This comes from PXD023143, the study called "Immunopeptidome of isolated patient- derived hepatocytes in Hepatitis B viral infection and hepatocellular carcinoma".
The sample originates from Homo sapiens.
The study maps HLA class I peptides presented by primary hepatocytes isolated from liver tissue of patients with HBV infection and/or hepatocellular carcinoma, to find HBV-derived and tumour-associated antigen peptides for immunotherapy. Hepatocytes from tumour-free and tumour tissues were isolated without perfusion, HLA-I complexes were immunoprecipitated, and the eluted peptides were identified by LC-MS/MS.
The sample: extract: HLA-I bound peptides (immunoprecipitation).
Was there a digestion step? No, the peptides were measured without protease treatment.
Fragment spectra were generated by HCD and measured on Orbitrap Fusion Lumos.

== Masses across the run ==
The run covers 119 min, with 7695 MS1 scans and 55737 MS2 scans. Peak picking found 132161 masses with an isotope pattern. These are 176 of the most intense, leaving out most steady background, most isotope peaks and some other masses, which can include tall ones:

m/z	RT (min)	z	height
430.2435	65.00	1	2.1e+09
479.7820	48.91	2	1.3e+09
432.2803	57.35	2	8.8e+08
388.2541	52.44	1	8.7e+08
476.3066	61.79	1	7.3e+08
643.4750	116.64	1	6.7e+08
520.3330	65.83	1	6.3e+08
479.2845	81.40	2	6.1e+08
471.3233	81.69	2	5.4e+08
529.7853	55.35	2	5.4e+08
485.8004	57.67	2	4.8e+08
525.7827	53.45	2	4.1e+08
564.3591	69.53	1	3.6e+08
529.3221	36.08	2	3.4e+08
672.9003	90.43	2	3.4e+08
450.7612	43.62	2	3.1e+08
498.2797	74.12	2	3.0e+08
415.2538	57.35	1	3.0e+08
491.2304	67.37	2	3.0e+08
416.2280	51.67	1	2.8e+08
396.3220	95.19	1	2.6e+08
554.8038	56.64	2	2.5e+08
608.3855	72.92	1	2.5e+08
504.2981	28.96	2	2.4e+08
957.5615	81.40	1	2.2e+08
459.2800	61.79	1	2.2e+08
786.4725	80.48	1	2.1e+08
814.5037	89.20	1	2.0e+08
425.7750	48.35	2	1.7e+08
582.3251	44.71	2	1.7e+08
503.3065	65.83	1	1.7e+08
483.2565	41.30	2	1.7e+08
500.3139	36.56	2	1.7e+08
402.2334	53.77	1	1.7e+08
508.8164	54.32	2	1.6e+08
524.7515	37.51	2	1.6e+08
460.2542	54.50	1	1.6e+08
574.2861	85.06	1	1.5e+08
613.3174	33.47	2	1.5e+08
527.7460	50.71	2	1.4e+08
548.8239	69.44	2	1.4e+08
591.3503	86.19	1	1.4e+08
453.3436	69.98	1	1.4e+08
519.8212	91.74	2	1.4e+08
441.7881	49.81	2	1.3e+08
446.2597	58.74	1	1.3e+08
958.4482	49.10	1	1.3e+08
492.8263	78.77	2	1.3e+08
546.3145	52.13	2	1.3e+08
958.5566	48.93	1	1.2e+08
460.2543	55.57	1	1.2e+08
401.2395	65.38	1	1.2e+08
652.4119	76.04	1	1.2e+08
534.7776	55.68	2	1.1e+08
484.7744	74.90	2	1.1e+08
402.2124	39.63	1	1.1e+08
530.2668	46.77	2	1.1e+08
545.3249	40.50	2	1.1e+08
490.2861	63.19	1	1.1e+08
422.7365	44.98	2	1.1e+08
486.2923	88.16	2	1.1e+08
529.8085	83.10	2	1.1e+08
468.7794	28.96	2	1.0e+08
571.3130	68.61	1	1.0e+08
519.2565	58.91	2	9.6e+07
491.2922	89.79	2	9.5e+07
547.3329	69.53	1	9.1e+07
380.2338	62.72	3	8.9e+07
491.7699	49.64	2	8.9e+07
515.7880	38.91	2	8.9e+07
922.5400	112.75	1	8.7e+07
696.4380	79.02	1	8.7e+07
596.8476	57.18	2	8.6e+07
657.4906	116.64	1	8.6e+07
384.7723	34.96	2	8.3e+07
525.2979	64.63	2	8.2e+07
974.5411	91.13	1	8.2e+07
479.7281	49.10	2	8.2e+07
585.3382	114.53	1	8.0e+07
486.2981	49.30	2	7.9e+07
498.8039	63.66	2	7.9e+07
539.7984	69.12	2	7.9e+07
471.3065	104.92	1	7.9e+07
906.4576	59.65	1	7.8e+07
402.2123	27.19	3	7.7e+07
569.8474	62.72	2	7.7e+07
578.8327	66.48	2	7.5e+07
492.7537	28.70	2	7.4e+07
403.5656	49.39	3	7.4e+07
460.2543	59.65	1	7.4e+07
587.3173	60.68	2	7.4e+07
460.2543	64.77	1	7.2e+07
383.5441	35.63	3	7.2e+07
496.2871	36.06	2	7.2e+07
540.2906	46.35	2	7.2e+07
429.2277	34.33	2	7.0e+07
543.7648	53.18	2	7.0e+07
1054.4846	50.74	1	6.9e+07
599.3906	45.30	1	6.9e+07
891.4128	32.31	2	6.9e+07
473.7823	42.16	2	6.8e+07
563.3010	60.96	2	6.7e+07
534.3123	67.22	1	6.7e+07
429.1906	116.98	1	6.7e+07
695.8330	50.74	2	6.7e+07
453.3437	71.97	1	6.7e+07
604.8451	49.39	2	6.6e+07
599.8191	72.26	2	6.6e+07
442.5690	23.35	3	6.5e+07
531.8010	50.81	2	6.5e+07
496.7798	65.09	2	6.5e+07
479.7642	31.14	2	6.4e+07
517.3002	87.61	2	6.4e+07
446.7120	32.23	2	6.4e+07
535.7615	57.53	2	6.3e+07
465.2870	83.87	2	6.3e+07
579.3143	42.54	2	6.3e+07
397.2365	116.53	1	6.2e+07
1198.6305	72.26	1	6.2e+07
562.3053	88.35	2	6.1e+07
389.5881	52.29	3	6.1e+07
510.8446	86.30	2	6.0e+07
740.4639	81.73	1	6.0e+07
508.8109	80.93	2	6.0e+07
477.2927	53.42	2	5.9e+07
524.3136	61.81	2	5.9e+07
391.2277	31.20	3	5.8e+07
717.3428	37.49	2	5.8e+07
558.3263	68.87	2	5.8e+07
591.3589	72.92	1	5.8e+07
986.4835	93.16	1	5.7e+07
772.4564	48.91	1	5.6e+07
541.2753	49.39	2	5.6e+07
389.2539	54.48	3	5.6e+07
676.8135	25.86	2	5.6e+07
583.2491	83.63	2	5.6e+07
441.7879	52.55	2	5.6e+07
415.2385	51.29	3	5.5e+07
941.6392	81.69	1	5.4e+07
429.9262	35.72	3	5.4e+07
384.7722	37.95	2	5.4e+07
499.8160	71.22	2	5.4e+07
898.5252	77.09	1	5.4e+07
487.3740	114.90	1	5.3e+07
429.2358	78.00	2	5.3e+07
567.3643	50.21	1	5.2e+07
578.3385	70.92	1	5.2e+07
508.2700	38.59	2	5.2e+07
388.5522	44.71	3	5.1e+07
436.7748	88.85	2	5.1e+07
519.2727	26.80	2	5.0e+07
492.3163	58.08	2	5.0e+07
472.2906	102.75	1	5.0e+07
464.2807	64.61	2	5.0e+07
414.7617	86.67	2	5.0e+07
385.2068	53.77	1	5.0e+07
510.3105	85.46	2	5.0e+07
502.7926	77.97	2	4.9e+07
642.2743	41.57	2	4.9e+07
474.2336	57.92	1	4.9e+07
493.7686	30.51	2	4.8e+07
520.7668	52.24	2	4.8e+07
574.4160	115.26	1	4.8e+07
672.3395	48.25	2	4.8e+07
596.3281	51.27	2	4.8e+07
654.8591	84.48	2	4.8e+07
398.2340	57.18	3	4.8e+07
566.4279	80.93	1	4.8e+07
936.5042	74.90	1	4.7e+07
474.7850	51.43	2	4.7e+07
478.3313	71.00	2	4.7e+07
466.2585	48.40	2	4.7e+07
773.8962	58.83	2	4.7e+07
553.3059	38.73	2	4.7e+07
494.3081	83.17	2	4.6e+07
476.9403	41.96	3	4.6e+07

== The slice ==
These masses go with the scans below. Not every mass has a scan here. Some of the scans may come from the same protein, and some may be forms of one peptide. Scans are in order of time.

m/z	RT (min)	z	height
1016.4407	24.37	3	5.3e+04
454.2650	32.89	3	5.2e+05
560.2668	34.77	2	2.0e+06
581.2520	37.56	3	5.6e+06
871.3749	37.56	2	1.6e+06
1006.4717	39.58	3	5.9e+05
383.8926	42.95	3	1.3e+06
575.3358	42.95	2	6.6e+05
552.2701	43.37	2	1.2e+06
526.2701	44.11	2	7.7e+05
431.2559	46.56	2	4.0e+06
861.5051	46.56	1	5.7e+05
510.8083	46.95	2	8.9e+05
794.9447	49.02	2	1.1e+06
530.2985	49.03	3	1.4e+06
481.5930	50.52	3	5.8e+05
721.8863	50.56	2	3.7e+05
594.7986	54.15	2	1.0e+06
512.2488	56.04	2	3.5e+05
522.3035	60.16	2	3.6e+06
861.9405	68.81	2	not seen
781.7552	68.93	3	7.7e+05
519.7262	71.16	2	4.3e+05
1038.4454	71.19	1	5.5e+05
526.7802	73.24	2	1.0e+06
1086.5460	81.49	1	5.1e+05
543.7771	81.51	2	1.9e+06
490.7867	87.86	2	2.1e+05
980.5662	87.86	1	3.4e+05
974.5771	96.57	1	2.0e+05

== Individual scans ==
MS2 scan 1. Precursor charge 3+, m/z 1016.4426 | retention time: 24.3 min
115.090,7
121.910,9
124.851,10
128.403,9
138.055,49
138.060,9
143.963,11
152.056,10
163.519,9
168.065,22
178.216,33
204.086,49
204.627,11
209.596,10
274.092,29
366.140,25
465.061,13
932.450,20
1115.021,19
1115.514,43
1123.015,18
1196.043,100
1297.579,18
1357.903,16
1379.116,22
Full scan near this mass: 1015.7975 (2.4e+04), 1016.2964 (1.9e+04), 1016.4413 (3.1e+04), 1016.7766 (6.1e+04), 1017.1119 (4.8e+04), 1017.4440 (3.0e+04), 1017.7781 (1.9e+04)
Plausible peptides: not identified

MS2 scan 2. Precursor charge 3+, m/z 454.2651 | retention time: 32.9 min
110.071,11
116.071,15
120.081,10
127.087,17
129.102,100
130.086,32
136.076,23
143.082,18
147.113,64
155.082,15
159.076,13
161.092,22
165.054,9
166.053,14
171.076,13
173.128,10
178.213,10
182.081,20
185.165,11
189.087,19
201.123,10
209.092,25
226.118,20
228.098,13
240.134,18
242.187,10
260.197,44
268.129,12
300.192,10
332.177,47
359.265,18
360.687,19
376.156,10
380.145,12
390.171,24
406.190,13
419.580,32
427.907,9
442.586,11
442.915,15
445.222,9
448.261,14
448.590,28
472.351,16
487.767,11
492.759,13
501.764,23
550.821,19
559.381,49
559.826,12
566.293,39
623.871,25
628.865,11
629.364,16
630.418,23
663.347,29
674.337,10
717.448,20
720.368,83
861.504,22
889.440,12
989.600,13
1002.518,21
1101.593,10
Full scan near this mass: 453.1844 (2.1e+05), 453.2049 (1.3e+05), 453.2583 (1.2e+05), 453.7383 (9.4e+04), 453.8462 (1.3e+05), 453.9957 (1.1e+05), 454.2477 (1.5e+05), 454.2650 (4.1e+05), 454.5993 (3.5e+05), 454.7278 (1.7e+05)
Plausible peptides:
- NKEKGSSASLVLK (99%)
Fragment matches:
  129.102 y1-18
  130.086 y1-17
  147.113 y1
  226.118 b2-17
  242.187 y2-18
  260.197 y2
  300.192 int SLV
  359.265 y3
  445.222 b9^2
  448.261 parent-18^3
  448.590 parent-17^3
  472.351 y4
  492.759 b10-18^2
  501.764 b10^2
  550.821 y11-18^2
  559.381 y5
  559.826 y11^2
  623.871 y12^2
  630.418 y6
  717.448 y7
  861.504 y9
  889.440 b9
  989.600 y10
  1002.518 b10
  1101.593 b11

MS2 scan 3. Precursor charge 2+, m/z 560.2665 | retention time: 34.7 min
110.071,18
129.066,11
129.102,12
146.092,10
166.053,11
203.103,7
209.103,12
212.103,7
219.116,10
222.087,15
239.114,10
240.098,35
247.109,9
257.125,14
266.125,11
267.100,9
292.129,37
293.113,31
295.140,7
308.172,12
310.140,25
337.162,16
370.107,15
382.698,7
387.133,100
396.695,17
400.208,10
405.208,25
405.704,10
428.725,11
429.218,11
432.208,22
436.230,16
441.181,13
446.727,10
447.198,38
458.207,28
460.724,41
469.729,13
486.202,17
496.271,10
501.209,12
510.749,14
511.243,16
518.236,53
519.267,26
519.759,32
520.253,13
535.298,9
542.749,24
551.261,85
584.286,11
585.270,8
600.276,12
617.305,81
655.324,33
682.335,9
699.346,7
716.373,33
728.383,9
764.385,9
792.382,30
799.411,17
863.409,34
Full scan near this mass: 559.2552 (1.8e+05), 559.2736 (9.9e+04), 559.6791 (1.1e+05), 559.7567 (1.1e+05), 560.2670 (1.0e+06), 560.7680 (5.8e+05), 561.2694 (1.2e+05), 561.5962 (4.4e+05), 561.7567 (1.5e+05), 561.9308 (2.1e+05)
Plausible peptides:
- QQM(+15.99)VVAHQY (99%)
Fragment matches:
  110.071 imm. H
  209.103 int AH
  219.116 int M(+15.99)V-28
  239.114 b2-18
  240.098 b2-17
  247.109 int M(+15.99)V
  257.125 b2
  266.125 int HQ
  292.129 y2-18
  293.113 y2-17
  308.172 int VAH
  310.140 y2
  337.162 int AHQ
  387.133 b3-17
  396.695 b7-18^2
  400.208 y7-64^2
  405.704 b7^2
  432.208 y7^2
  436.230 int VAHQ
  447.198 y3
  460.724 b8-18^2
  469.729 b8^2
  486.202 b4-17
  501.209 y4-17
  518.236 y4
  551.261 parent-18^2
  584.286 b5-18
  585.270 b5-17
  600.276 y5-17
  617.305 y5
  655.324 b6-18
  699.346 y6-17
  716.373 y6
  792.382 b7-18
  799.411 y7-64
  863.409 y7

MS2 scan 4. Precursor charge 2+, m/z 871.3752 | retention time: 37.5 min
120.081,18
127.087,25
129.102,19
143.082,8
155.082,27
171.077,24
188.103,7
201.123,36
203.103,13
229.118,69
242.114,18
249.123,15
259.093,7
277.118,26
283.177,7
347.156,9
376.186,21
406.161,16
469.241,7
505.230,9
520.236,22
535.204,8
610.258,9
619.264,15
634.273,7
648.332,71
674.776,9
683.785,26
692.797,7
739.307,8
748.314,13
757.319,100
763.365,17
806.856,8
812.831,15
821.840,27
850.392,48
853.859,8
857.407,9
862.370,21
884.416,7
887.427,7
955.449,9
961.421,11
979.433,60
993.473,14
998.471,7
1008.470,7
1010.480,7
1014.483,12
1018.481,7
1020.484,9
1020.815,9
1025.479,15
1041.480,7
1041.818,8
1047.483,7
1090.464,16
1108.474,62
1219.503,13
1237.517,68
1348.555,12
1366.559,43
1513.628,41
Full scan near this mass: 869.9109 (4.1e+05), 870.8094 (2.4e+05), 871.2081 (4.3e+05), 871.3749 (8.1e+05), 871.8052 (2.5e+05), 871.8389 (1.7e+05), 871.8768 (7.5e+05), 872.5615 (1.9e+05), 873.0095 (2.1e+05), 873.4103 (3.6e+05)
Plausible peptides:
- VEFEEEESDKRESE (99%)
Fragment matches:
  120.081 imm. F
  201.123 a2
  229.118 b2
  249.123 int EF-28
  259.093 int EE
  277.118 int EF
  376.186 b3
  406.161 int EFE
  505.230 b4
  520.236 y4
  535.204 int EFEE
  610.258 y10-18^2
  619.264 y10^2
  634.273 b5
  648.332 y5
  674.776 y11-18^2
  683.785 y11^2
  748.314 y12-18^2
  757.319 y12^2
  763.365 y6
  812.831 y13-18^2
  821.840 y13^2
  850.392 y7
  862.370 parent-18^2
  961.421 y8-18
  979.433 y8
  1090.464 y9-18
  1108.474 y9
  1219.503 y10-18
  1237.517 y10
  1348.555 y11-18
  1366.559 y11
  1513.628 y12

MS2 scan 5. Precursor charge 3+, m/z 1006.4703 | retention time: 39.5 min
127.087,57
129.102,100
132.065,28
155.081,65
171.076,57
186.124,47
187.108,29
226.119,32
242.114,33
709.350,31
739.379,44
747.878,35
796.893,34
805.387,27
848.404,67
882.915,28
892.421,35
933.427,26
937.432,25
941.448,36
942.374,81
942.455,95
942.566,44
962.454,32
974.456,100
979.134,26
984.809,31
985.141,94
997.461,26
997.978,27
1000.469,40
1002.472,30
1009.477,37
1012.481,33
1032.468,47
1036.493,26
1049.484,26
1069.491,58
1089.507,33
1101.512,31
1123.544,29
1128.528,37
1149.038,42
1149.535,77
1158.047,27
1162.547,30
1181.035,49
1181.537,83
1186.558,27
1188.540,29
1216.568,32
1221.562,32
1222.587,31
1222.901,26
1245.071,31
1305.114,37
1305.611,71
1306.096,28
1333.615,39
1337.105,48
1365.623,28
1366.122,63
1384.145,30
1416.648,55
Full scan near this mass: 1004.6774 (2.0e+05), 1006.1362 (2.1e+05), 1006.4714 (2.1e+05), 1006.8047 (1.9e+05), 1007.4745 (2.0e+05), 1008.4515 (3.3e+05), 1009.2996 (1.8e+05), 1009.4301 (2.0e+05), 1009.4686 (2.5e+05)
Plausible peptides: none found

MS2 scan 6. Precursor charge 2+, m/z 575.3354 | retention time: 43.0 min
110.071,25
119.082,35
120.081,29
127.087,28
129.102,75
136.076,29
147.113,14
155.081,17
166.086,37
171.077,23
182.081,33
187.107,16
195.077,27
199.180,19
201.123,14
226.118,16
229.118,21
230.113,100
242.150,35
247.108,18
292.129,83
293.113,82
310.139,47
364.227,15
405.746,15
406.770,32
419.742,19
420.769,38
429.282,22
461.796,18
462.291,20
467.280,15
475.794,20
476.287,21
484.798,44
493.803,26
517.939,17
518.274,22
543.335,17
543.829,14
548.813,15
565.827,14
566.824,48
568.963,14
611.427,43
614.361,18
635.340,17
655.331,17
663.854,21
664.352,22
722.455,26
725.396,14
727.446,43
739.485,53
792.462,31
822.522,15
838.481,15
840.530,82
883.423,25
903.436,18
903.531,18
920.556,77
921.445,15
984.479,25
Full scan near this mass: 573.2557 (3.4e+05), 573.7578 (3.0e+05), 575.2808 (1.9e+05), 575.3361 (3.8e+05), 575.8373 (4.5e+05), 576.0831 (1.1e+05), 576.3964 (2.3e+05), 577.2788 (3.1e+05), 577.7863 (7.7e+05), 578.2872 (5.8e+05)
Plausible peptides:
- TQKKQLLQY (99%)
Fragment matches:
  136.076 imm. Y
  182.081 y1
  230.113 b2
  242.150 int QL
  292.129 y2-18
  293.113 y2-17
  310.139 y2
  364.227 b6^2
  420.769 b7^2
  475.794 b8-18^2
  476.287 b8-17^2
  484.798 b8^2
  566.824 parent-17^2
  614.361 b5
  727.446 b6
  792.462 y6
  822.522 b7-18
  840.530 b7
  903.531 y7-17
  920.556 y7

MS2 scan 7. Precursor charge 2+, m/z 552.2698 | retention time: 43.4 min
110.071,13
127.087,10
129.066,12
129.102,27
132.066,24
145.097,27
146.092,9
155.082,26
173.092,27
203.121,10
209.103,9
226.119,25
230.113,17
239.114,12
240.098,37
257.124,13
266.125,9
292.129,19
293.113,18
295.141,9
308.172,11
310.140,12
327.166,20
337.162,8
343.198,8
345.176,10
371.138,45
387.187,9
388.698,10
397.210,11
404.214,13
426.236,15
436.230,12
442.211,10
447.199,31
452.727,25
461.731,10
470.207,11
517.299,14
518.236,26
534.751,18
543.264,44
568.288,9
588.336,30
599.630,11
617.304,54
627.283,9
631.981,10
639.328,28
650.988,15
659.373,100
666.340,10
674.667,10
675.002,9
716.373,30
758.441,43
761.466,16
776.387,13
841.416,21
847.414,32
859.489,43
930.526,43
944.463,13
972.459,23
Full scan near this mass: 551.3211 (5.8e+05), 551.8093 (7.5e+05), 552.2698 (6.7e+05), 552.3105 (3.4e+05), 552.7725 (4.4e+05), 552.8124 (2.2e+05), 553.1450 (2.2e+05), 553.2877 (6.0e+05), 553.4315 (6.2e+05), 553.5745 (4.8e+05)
Against scan 3, this peptide measures about 15.99 Da lighter. Recurring here: scan 3's b2, y2, y3, y4, y5 and y6. Shifted by that mass, divided by the ion's charge: that scan's b8^2 to 461.731, y7 to 847.414.
Plausible peptides:
- QQMVVAHQY (99%)
Fragment matches:
  110.071 imm. H
  239.114 b2-18
  240.098 b2-17
  257.124 b2
  292.129 y2-18
  293.113 y2-17
  308.172 int VAH
  310.140 y2
  337.162 int AHQ
  371.138 b3-17
  388.698 b7-18^2
  436.230 int VAHQ
  447.199 y3
  452.727 b8-18^2
  461.731 b8^2
  470.207 b4-17
  518.236 y4
  543.264 parent-18^2
  568.288 b5-18
  617.304 y5
  639.328 b6-18
  716.373 y6
  776.387 b7-18
  847.414 y7

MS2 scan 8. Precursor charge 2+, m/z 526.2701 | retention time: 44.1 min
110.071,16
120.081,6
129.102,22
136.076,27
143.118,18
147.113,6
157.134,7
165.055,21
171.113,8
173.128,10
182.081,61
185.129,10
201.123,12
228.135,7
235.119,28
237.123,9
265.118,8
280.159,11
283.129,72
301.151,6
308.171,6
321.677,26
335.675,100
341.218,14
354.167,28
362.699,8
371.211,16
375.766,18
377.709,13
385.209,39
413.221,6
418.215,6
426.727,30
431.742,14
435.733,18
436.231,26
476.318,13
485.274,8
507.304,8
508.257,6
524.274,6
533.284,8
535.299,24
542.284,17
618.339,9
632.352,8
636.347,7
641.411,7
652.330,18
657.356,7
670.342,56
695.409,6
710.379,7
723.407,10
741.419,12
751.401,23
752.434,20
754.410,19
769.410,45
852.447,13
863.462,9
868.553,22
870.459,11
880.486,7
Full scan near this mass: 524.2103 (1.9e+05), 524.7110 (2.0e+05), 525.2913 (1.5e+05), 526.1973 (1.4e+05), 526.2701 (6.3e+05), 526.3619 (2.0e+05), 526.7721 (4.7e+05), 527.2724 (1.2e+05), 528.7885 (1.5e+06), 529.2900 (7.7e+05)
Plausible peptides:
- HPHGLQVTY (99%)
Fragment matches:
  110.071 imm. H
  136.076 imm. Y
  143.118 int GL-28
  171.113 int GL
  173.128 int VT-28
  182.081 y1
  201.123 int VT
  228.135 int QV
  235.119 b2
  265.118 y2-18
  283.129 y2
  308.171 int HGL
  335.675 b6^2
  341.218 int LQV
  354.167 b3-18
  385.209 b7^2
  426.727 b8-18^2
  435.733 b8^2
  436.231 int HGLQ
  524.274 b5-18
  533.284 int PHGLQ
  542.284 b5
  632.352 int PHGLQV
  652.330 b6-18
  670.342 b6
  741.419 a7
  751.401 b7-18
  769.410 b7
  852.447 b8-18
  870.459 b8

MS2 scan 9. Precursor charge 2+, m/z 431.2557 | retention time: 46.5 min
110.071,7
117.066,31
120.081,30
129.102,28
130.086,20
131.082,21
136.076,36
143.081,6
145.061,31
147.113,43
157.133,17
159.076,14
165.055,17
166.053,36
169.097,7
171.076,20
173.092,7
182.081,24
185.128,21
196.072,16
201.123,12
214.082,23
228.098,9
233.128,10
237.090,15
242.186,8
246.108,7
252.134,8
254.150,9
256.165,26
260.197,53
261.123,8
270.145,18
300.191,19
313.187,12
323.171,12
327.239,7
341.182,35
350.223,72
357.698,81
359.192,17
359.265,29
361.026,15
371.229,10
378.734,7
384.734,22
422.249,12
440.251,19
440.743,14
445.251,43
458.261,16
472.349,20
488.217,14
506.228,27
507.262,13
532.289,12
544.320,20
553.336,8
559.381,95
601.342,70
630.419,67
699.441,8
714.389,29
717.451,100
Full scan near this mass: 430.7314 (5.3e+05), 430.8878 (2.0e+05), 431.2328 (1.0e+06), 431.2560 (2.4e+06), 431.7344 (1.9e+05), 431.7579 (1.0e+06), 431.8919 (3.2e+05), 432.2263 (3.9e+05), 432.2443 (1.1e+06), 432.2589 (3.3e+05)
Relative to scan 2, the neutral mass is about 499.28 Da lighter. The peaks in common include scan 2's y1, y2, y3, y4, y5, y6 and y7.
Plausible peptides:
- GSSASLVLK (99%)
Fragment matches:
  117.066 a2
  129.102 y1-18
  130.086 y1-17
  145.061 b2
  147.113 y1
  214.082 b3-18
  228.098 int SSA-18
  242.186 y2-18
  246.108 int SSA
  260.197 y2
  300.191 int SLV
  350.223 y7-18^2
  359.192 int SASL
  359.265 y3
  371.229 int ASLV
  422.249 parent-18^2
  472.349 y4
  559.381 y5
  630.419 y6
  699.441 y7-18
  717.451 y7

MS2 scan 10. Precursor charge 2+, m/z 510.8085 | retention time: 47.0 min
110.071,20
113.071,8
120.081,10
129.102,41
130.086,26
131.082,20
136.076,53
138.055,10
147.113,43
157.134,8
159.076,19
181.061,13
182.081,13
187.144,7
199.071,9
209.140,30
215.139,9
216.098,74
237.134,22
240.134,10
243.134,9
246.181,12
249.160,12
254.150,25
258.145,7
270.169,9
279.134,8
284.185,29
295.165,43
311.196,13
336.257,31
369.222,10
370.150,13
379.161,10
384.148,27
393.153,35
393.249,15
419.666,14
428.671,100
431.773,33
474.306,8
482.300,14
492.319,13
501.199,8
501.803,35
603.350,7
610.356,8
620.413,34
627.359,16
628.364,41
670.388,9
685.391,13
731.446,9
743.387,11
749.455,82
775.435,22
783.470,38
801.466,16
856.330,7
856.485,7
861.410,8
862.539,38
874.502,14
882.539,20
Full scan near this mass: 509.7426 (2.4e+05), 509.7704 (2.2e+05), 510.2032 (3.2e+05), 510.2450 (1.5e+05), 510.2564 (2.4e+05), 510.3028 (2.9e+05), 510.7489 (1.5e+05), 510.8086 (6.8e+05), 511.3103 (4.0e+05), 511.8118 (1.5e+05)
Plausible peptides:
- GTIEKVFVK (99%)
Fragment matches:
  120.081 imm. F
  129.102 y1-18
  130.086 y1-17
  131.082 a2
  147.113 y1
  159.076 b2
  246.181 y2
  254.150 b3-18
  393.249 y3
  431.773 y7^2
  474.306 y4-18
  482.300 y8^2
  492.319 y4
  501.803 parent-18^2
  610.356 b6-18
  620.413 y5
  628.364 b6
  731.446 y6-18
  749.455 y6
  775.435 b7
  856.485 b8-18
  862.539 y7
  874.502 b8

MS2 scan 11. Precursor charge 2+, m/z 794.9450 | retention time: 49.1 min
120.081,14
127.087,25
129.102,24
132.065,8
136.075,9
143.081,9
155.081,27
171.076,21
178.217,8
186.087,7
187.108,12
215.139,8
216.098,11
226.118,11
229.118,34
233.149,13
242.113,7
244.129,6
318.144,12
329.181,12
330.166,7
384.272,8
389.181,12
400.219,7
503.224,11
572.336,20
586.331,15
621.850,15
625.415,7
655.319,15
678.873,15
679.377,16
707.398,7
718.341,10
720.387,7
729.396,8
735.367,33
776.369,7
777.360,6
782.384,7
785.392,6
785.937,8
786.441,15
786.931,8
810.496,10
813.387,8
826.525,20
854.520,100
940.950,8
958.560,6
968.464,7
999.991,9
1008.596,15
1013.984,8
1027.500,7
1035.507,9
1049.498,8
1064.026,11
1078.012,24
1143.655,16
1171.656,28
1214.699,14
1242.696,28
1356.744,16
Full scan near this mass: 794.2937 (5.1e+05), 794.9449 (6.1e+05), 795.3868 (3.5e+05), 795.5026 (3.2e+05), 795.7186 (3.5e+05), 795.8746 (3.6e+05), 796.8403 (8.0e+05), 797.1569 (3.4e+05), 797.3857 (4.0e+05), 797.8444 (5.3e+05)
Plausible peptides:
- KVRIQTQPGYANTL (99%)
Fragment matches:
  127.087 int PG-28
  136.075 imm. Y
  155.081 int PG
  186.087 int AN
  215.139 y2-18
  216.098 int NT
  226.118 int QP
  233.149 y2
  318.144 int PGY
  329.181 y3-18
  330.166 y3-17
  384.272 b3
  389.181 int PGYA
  400.219 y4-18
  503.224 int PGYAN
  586.331 b10^2
  621.850 b11^2
  625.415 b5
  678.873 b12^2
  679.377 b12^2 iso1
  718.341 y7-17
  720.387 b13-18^2
  729.396 b13^2
  735.367 y7
  785.937 parent-18^2
  826.525 a7
  854.520 b7
  1008.596 b9
  1171.656 b10
  1214.699 a11
  1242.696 b11
  1356.744 b12

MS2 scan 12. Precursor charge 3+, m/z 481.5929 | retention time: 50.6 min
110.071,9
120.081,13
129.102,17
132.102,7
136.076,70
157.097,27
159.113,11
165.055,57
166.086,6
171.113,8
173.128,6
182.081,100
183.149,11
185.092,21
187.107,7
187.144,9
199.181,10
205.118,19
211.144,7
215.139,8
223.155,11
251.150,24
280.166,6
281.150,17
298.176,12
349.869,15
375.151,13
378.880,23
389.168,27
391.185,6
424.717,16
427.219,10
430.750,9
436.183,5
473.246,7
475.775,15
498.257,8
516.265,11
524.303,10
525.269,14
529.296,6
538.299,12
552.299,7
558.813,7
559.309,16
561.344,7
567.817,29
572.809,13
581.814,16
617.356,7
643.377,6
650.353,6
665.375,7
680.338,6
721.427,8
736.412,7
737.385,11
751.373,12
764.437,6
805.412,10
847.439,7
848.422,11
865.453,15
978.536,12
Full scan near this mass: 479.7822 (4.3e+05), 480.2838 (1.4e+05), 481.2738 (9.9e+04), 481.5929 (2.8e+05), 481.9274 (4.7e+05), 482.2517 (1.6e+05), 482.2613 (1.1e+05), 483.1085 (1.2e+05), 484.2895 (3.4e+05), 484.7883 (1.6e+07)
Plausible peptides:
- SPLEAHKANTLVY (99%)
Fragment matches:
  110.071 imm. H
  136.076 imm. Y
  157.097 a2
  182.081 y1
  185.092 b2
  280.166 b3-18
  281.150 y2
  298.176 b3
  427.219 b4
  498.257 b5
  516.265 b10-18^2
  525.269 b10^2
  572.809 b11-18^2
  581.814 b11^2

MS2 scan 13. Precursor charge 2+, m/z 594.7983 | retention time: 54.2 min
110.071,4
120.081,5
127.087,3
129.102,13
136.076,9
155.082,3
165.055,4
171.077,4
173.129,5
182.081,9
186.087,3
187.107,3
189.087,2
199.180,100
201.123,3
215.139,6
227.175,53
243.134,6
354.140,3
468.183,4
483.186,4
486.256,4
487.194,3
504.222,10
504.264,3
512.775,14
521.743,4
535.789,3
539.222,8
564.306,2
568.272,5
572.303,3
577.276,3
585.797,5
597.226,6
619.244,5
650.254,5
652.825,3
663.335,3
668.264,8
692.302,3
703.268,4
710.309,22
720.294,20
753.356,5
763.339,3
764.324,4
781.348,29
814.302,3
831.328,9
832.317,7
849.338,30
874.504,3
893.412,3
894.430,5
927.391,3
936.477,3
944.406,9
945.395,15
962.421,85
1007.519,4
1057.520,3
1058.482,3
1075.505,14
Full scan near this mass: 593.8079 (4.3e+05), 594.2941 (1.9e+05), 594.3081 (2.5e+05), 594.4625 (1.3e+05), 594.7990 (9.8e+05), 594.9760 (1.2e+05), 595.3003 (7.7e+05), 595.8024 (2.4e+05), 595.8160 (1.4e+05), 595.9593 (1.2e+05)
Plausible peptides:
- IIIETDHNAY (99%)
Fragment matches:
  110.071 imm. H
  136.076 imm. Y
  182.081 y1
  186.087 int NA
  199.180 a2
  215.139 int IE-28
  227.175 b2
  243.134 int IE
  354.140 int TDH
  468.183 int TDHN
  483.186 int ETDH
  487.194 y4-17
  504.222 y4
  504.264 b9^2
  585.797 parent-18^2
  619.244 y5
  703.268 y6-17
  720.294 y6
  831.328 y7-18
  832.317 y7-17
  849.338 y7
  936.477 b8
  944.406 y8-18
  945.395 y8-17
  962.421 y8
  1007.519 b9
  1058.482 y9-17
  1075.505 y9

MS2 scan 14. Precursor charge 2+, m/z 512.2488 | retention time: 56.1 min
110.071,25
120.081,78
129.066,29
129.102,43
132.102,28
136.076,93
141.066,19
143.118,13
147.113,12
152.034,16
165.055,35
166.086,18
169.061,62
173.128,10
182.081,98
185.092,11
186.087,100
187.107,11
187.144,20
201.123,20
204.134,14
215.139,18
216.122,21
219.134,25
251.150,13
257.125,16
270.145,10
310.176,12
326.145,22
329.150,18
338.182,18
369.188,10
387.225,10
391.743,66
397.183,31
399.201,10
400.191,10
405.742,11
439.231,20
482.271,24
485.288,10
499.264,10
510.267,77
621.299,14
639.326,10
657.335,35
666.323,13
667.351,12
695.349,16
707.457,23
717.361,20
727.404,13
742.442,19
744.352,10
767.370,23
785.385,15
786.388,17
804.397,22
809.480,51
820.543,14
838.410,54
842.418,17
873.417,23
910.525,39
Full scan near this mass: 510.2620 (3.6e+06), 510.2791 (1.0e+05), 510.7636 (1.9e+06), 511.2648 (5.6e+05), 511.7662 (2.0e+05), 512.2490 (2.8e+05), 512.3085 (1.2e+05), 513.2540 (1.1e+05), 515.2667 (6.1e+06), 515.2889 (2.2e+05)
Plausible peptides:
- GQATSHIFY (99%)
Fragment matches:
  110.071 imm. H
  120.081 imm. F
  136.076 imm. Y
  169.061 b2-17
  182.081 y1
  186.087 b2
  257.125 b3
  326.145 int TSH
  329.150 y2
  338.182 int SHI
  397.183 int ATSH
  439.231 int TSHI
  666.323 y5
  667.351 a7
  695.349 b7
  767.370 y6
  838.410 y7
  842.418 b8

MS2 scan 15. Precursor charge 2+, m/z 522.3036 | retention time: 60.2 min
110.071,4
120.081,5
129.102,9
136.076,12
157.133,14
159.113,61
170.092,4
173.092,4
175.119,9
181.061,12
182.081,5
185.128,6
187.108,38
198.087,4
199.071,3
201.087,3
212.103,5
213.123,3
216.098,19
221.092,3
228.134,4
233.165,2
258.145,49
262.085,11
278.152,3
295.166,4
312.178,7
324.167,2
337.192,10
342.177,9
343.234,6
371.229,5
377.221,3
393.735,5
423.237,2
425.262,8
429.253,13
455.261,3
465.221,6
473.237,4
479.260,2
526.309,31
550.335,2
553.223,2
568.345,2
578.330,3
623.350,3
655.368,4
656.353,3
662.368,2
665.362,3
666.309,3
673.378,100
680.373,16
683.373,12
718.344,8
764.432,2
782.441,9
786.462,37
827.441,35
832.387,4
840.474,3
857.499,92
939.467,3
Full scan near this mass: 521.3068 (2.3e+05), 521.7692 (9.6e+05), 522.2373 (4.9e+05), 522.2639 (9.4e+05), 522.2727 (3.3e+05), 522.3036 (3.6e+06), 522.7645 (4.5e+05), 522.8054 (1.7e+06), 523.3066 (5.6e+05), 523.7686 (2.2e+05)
Plausible peptides:
- SVAIFTIHR (99%)
Fragment matches:
  110.071 imm. H
  120.081 imm. F
  157.133 int AI-28
  159.113 a2
  175.119 y1
  185.128 int AI
  187.108 b2
  258.145 b3
  312.178 y2
  337.192 y5^2
  343.234 a4
  371.229 b4
  393.735 y6^2
  425.262 y3
  429.253 y7^2
  526.309 y4
  655.368 y5-18
  656.353 y5-17
  673.378 y5
  786.462 y6
  840.474 y7-17
  857.499 y7
Further peaks fit a co-eluting peptide: SQFGTVTRF [z=2] - b2 216.098, y3 423.237, y5 623.350, y6 680.373, y7 827.441

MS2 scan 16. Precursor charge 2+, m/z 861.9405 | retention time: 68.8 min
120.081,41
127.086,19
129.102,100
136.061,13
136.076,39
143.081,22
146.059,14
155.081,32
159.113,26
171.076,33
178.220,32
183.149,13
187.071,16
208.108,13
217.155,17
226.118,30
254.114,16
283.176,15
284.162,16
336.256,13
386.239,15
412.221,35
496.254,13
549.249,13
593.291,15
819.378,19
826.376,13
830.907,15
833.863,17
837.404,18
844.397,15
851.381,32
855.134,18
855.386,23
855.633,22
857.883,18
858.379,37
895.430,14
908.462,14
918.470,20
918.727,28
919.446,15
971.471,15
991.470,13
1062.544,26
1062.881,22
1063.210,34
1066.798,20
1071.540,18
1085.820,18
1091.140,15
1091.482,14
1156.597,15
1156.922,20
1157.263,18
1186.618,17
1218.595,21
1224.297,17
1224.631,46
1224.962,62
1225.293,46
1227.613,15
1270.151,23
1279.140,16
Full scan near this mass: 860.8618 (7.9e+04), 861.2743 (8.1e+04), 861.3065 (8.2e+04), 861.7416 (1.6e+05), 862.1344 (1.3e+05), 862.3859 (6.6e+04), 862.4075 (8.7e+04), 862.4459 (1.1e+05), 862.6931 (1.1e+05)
Plausible peptides: no reliable match

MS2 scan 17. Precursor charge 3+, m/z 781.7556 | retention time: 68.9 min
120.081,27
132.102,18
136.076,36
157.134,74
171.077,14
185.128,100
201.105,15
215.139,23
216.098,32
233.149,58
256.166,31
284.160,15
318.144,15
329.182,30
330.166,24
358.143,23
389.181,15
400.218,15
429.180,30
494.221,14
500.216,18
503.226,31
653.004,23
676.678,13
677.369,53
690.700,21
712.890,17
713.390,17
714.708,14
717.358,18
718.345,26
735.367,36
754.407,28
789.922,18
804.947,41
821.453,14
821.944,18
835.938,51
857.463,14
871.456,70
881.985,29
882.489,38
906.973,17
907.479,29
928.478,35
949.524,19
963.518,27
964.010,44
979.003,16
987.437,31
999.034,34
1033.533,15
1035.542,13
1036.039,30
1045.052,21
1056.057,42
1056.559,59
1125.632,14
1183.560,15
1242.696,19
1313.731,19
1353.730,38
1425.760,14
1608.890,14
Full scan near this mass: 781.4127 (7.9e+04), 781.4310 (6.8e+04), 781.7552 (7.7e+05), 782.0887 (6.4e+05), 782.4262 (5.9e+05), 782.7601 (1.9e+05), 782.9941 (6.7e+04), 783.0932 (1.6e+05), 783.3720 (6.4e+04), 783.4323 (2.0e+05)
Compared with scan 11, the neutral mass is about 754.37 Da heavier. Recurring here: that scan's y2 and y7. Moved by the same mass, divided by the ion's charge: that scan's b7 to 1608.890 (b15 here), b10^2 to 963.518 (b18^2 here), b11^2 to 999.034 (b19^2 here), b12^2 to 1056.057 (b20^2 here).
Plausible peptides:
- ALAPMEAAKVRIQTQPGYANTL (90%)
Fragment matches:
  132.102 y1
  136.076 imm. Y
  157.134 a2
  185.128 b2
  215.139 y2-18
  216.098 int NT
  233.149 y2
  256.166 b3
  318.144 int PGY
  329.182 y3-18
  330.166 y3-17
  358.143 int PME
  389.181 int PGYA
  400.218 y4-18
  429.180 int APME
  500.216 int PMEAA
  503.226 int PGYAN
  717.358 y7-18
  718.345 y7-17
  735.367 y7
  804.947 b15^2
  821.453 y15-18^2
  821.944 y15-17^2
  857.463 y16-17^2
  881.985 b17^2
  882.489 b17^2 iso1
  963.518 b18^2
  999.034 b19^2
  1035.542 y19-18^2
  1036.039 y19-17^2
  1056.057 b20^2
  1056.559 b20^2 iso1
  1608.890 b15

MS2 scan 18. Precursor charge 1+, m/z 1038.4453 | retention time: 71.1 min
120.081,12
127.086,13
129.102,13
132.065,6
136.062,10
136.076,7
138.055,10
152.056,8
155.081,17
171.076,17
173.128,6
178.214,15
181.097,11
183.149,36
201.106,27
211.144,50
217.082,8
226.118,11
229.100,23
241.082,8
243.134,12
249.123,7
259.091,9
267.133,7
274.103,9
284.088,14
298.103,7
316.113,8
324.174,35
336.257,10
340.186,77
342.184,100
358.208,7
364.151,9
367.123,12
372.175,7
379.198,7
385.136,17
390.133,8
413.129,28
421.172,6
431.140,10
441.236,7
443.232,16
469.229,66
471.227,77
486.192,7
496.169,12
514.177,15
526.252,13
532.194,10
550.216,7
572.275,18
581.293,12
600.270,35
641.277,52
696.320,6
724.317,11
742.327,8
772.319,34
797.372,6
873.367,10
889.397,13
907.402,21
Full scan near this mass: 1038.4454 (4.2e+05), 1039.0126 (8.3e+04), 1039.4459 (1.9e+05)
Plausible peptides:
- MPLEEGDTF (99%)
Fragment matches:
  120.081 imm. F
  201.106 a2
  229.100 b2
  249.123 y2-18
  267.133 y2
  274.103 int GDT
  298.103 int EEG-18
  316.113 int EEG
  340.186 int PLE
  342.184 b3
  364.151 y3-18
  372.175 int LEE
  421.172 y4-18
  431.140 int EEGD
  443.232 a4
  469.229 int PLEE
  471.227 b4
  526.252 int PLEEG
  550.216 y5-18
  572.275 a5
  600.270 b5
  641.277 int PLEEGD
  772.319 b7
  873.367 b8
  889.397 y8-18
  907.402 y8

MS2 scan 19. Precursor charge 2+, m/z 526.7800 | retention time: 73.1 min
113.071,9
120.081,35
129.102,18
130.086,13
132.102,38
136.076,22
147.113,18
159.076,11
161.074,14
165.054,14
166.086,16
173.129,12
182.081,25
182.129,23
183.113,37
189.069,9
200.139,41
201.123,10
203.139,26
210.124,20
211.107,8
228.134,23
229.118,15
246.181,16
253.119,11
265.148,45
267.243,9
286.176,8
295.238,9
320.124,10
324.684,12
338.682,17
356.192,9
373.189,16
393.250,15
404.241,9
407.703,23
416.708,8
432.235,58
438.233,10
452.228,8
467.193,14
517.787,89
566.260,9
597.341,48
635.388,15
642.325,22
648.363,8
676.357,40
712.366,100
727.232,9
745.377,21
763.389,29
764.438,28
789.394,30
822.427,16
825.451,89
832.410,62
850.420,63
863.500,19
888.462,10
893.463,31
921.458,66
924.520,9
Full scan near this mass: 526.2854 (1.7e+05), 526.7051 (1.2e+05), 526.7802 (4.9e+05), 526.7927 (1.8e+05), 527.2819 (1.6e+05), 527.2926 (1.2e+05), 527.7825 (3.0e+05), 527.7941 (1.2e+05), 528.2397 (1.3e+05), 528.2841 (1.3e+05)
Plausible peptides:
- RQFPFSSAL (99%)
Fragment matches:
  120.081 imm. F
  132.102 y1
  203.139 y2
  265.148 b4^2
  338.682 b5^2
  373.189 b6-18^2
  404.241 a3
  416.708 b7-18^2
  432.235 b3
  452.228 b8-18^2
  648.363 a5
  676.357 b5
  745.377 b6-18
  763.389 b6
  822.427 a7
  832.410 b7-18
  850.420 b7
  893.463 a8
  921.458 b8
Further peaks fit a co-eluting peptide: QVIDGFFVK [z=2] - y1 147.113, b2 228.134, y2 246.181, y3 393.250, y5 597.341, y6 712.366, y7 825.451, y8 924.520

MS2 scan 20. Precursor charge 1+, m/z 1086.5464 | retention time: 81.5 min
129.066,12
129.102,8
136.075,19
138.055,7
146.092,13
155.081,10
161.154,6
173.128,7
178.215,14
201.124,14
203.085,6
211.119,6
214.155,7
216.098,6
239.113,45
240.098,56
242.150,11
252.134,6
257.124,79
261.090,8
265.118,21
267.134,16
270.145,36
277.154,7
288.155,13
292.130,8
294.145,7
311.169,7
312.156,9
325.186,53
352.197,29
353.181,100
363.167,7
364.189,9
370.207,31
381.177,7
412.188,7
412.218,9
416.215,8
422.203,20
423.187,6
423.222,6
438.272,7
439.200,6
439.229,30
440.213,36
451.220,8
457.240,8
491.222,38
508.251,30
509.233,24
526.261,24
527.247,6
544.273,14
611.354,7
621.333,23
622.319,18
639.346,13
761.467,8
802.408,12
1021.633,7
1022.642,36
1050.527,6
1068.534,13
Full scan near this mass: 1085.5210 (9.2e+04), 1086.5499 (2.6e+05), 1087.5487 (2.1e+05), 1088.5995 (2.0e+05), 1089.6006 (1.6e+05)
Plausible peptides:
- QQISSLYTF (99%)
Fragment matches:
  136.075 imm. Y
  257.124 b2
  267.134 y2
  270.145 int ISS-18
  288.155 int ISS
  364.189 int SLY
  370.207 b3
  412.188 y3-18
  416.215 int QISS
  439.229 b4-18
  440.213 b4-17
  451.220 int SSLY
  457.240 b4
  526.261 b5-18
  527.247 b5-17
  544.273 b5
  639.346 b6-18
  802.408 b7-18
  1068.534 parent-18

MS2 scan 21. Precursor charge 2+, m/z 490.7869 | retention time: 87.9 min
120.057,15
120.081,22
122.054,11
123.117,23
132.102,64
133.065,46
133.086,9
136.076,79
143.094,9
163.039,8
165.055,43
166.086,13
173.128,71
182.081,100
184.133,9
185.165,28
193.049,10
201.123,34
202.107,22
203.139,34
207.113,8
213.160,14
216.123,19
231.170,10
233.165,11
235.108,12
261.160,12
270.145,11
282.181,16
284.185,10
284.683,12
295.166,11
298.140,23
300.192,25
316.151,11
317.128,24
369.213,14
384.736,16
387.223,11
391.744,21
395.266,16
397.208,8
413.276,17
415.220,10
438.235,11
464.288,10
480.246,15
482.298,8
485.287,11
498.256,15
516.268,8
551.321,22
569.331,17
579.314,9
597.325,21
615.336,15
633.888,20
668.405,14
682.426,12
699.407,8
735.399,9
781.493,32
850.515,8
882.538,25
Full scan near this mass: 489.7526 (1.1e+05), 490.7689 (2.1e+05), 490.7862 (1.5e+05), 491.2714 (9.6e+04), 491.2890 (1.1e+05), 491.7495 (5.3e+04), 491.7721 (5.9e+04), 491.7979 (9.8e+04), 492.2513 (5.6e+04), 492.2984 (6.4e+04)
Plausible peptides:
- IVSIVSSLY (99%)
Fragment matches:
  136.076 imm. Y
  182.081 y1
  185.165 a2
  213.160 b2
  282.181 b3-18
  295.166 y2
  300.192 b3
  387.223 int SIVS
  395.266 b4-18
  413.276 b4

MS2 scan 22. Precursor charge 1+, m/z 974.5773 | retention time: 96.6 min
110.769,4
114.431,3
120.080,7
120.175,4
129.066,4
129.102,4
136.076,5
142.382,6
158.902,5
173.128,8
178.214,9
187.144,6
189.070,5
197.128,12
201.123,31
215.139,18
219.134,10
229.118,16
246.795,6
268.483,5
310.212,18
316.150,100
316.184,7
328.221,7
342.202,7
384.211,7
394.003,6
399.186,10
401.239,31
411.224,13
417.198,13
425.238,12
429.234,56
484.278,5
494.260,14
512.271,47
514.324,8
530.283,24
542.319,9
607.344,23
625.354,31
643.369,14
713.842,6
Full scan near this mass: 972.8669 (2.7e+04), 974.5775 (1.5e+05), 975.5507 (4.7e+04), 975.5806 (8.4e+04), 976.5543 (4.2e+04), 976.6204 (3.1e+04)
Plausible peptides:
- SLDIITITV (95%)
Fragment matches:
  173.128 a2
  187.144 int IT-28
  197.128 int IT-18
  201.123 b2
  215.139 int IT
  219.134 y2
  229.118 int LD
  310.212 int IIT-18
  316.150 b3
  316.184 int TIT
  328.221 int IIT
  342.202 int LDI
  401.239 a4
  411.224 b4-18
  429.234 b4
  514.324 a5
  542.319 b5
  625.354 b6-18
  643.369 b6

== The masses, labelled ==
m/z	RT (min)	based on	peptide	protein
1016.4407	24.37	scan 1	unknown	-
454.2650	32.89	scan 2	NKEKGSSASLVLK	SLC25A3
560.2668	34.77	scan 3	QQM(+15.99)VVAHQY	TNS3
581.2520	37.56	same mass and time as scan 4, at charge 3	VEFEEEESDKRESE	MCCC1
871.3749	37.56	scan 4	VEFEEEESDKRESE	MCCC1
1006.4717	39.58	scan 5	unknown	-
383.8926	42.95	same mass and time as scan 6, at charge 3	TQKKQLLQY	GCC1
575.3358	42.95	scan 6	TQKKQLLQY	GCC1
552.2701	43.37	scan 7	QQMVVAHQY	TNS3
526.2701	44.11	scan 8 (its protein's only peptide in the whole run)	HPHGLQVTY	ADAP1 (rests on one peptide)
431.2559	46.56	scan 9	GSSASLVLK	SLC25A3
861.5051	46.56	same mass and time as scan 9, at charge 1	GSSASLVLK	SLC25A3
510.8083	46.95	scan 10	GTIEKVFVK	MCCC1
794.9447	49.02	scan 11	KVRIQTQPGYANTL	SLC25A3
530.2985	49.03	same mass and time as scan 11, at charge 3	KVRIQTQPGYANTL	SLC25A3
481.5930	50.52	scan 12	SPLEAHKANTLVY	SF3B3
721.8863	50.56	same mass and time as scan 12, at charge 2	SPLEAHKANTLVY	SF3B3
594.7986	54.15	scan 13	IIIETDHNAY	SF3B3
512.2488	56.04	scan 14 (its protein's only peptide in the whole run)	GQATSHIFY	ELP5 (rests on one peptide)
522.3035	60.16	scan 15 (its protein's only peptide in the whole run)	SVAIFTIHR	TEK (rests on one peptide)
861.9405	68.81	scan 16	unknown	-
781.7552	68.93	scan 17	ALAPMEAAKVRIQTQPGYANTL	SLC25A3
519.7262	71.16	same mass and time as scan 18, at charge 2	MPLEEGDTF	SF3B3
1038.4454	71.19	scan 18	MPLEEGDTF	SF3B3
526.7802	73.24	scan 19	RQFPFSSAL	ATP13A3
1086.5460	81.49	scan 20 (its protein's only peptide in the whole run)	QQISSLYTF	CALHM6 (rests on one peptide)
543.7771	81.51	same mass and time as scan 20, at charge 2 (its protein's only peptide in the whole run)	QQISSLYTF	CALHM6 (rests on one peptide)
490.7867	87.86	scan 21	IVSIVSSLY	ATP13A3
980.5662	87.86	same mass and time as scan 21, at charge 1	IVSIVSSLY	ATP13A3
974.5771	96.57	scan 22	SLDIITITV	ATP13A3

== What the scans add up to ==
- Scans 2, 9, 11 and 17: 4 peptides of Solute carrier family 25 member 3 (SLC25A3, Q00325). These scans cover residues 179-200 and 292-304 of its 362 residues.
- Scans 4 and 10: 2 peptides of Methylcrotonoyl-CoA carboxylase subunit alpha, mitochondrial (MCCC1, Q96RQ3). These scans cover residues 655-663 and 712-725 of its 725 residues.
- Scans 12, 13 and 18: 3 peptides of Splicing factor 3B subunit 3 (SF3B3, Q15393). These scans cover residues 156-168, 377-385 and 798-807 of its 1217 residues.
- Scans 19, 21 and 22: 3 peptides of Polyamine-transporting ATPase 13A3 (ATP13A3, Q9H7F0). These scans cover residues 243-251, 446-454 and 624-632 of its 1226 residues.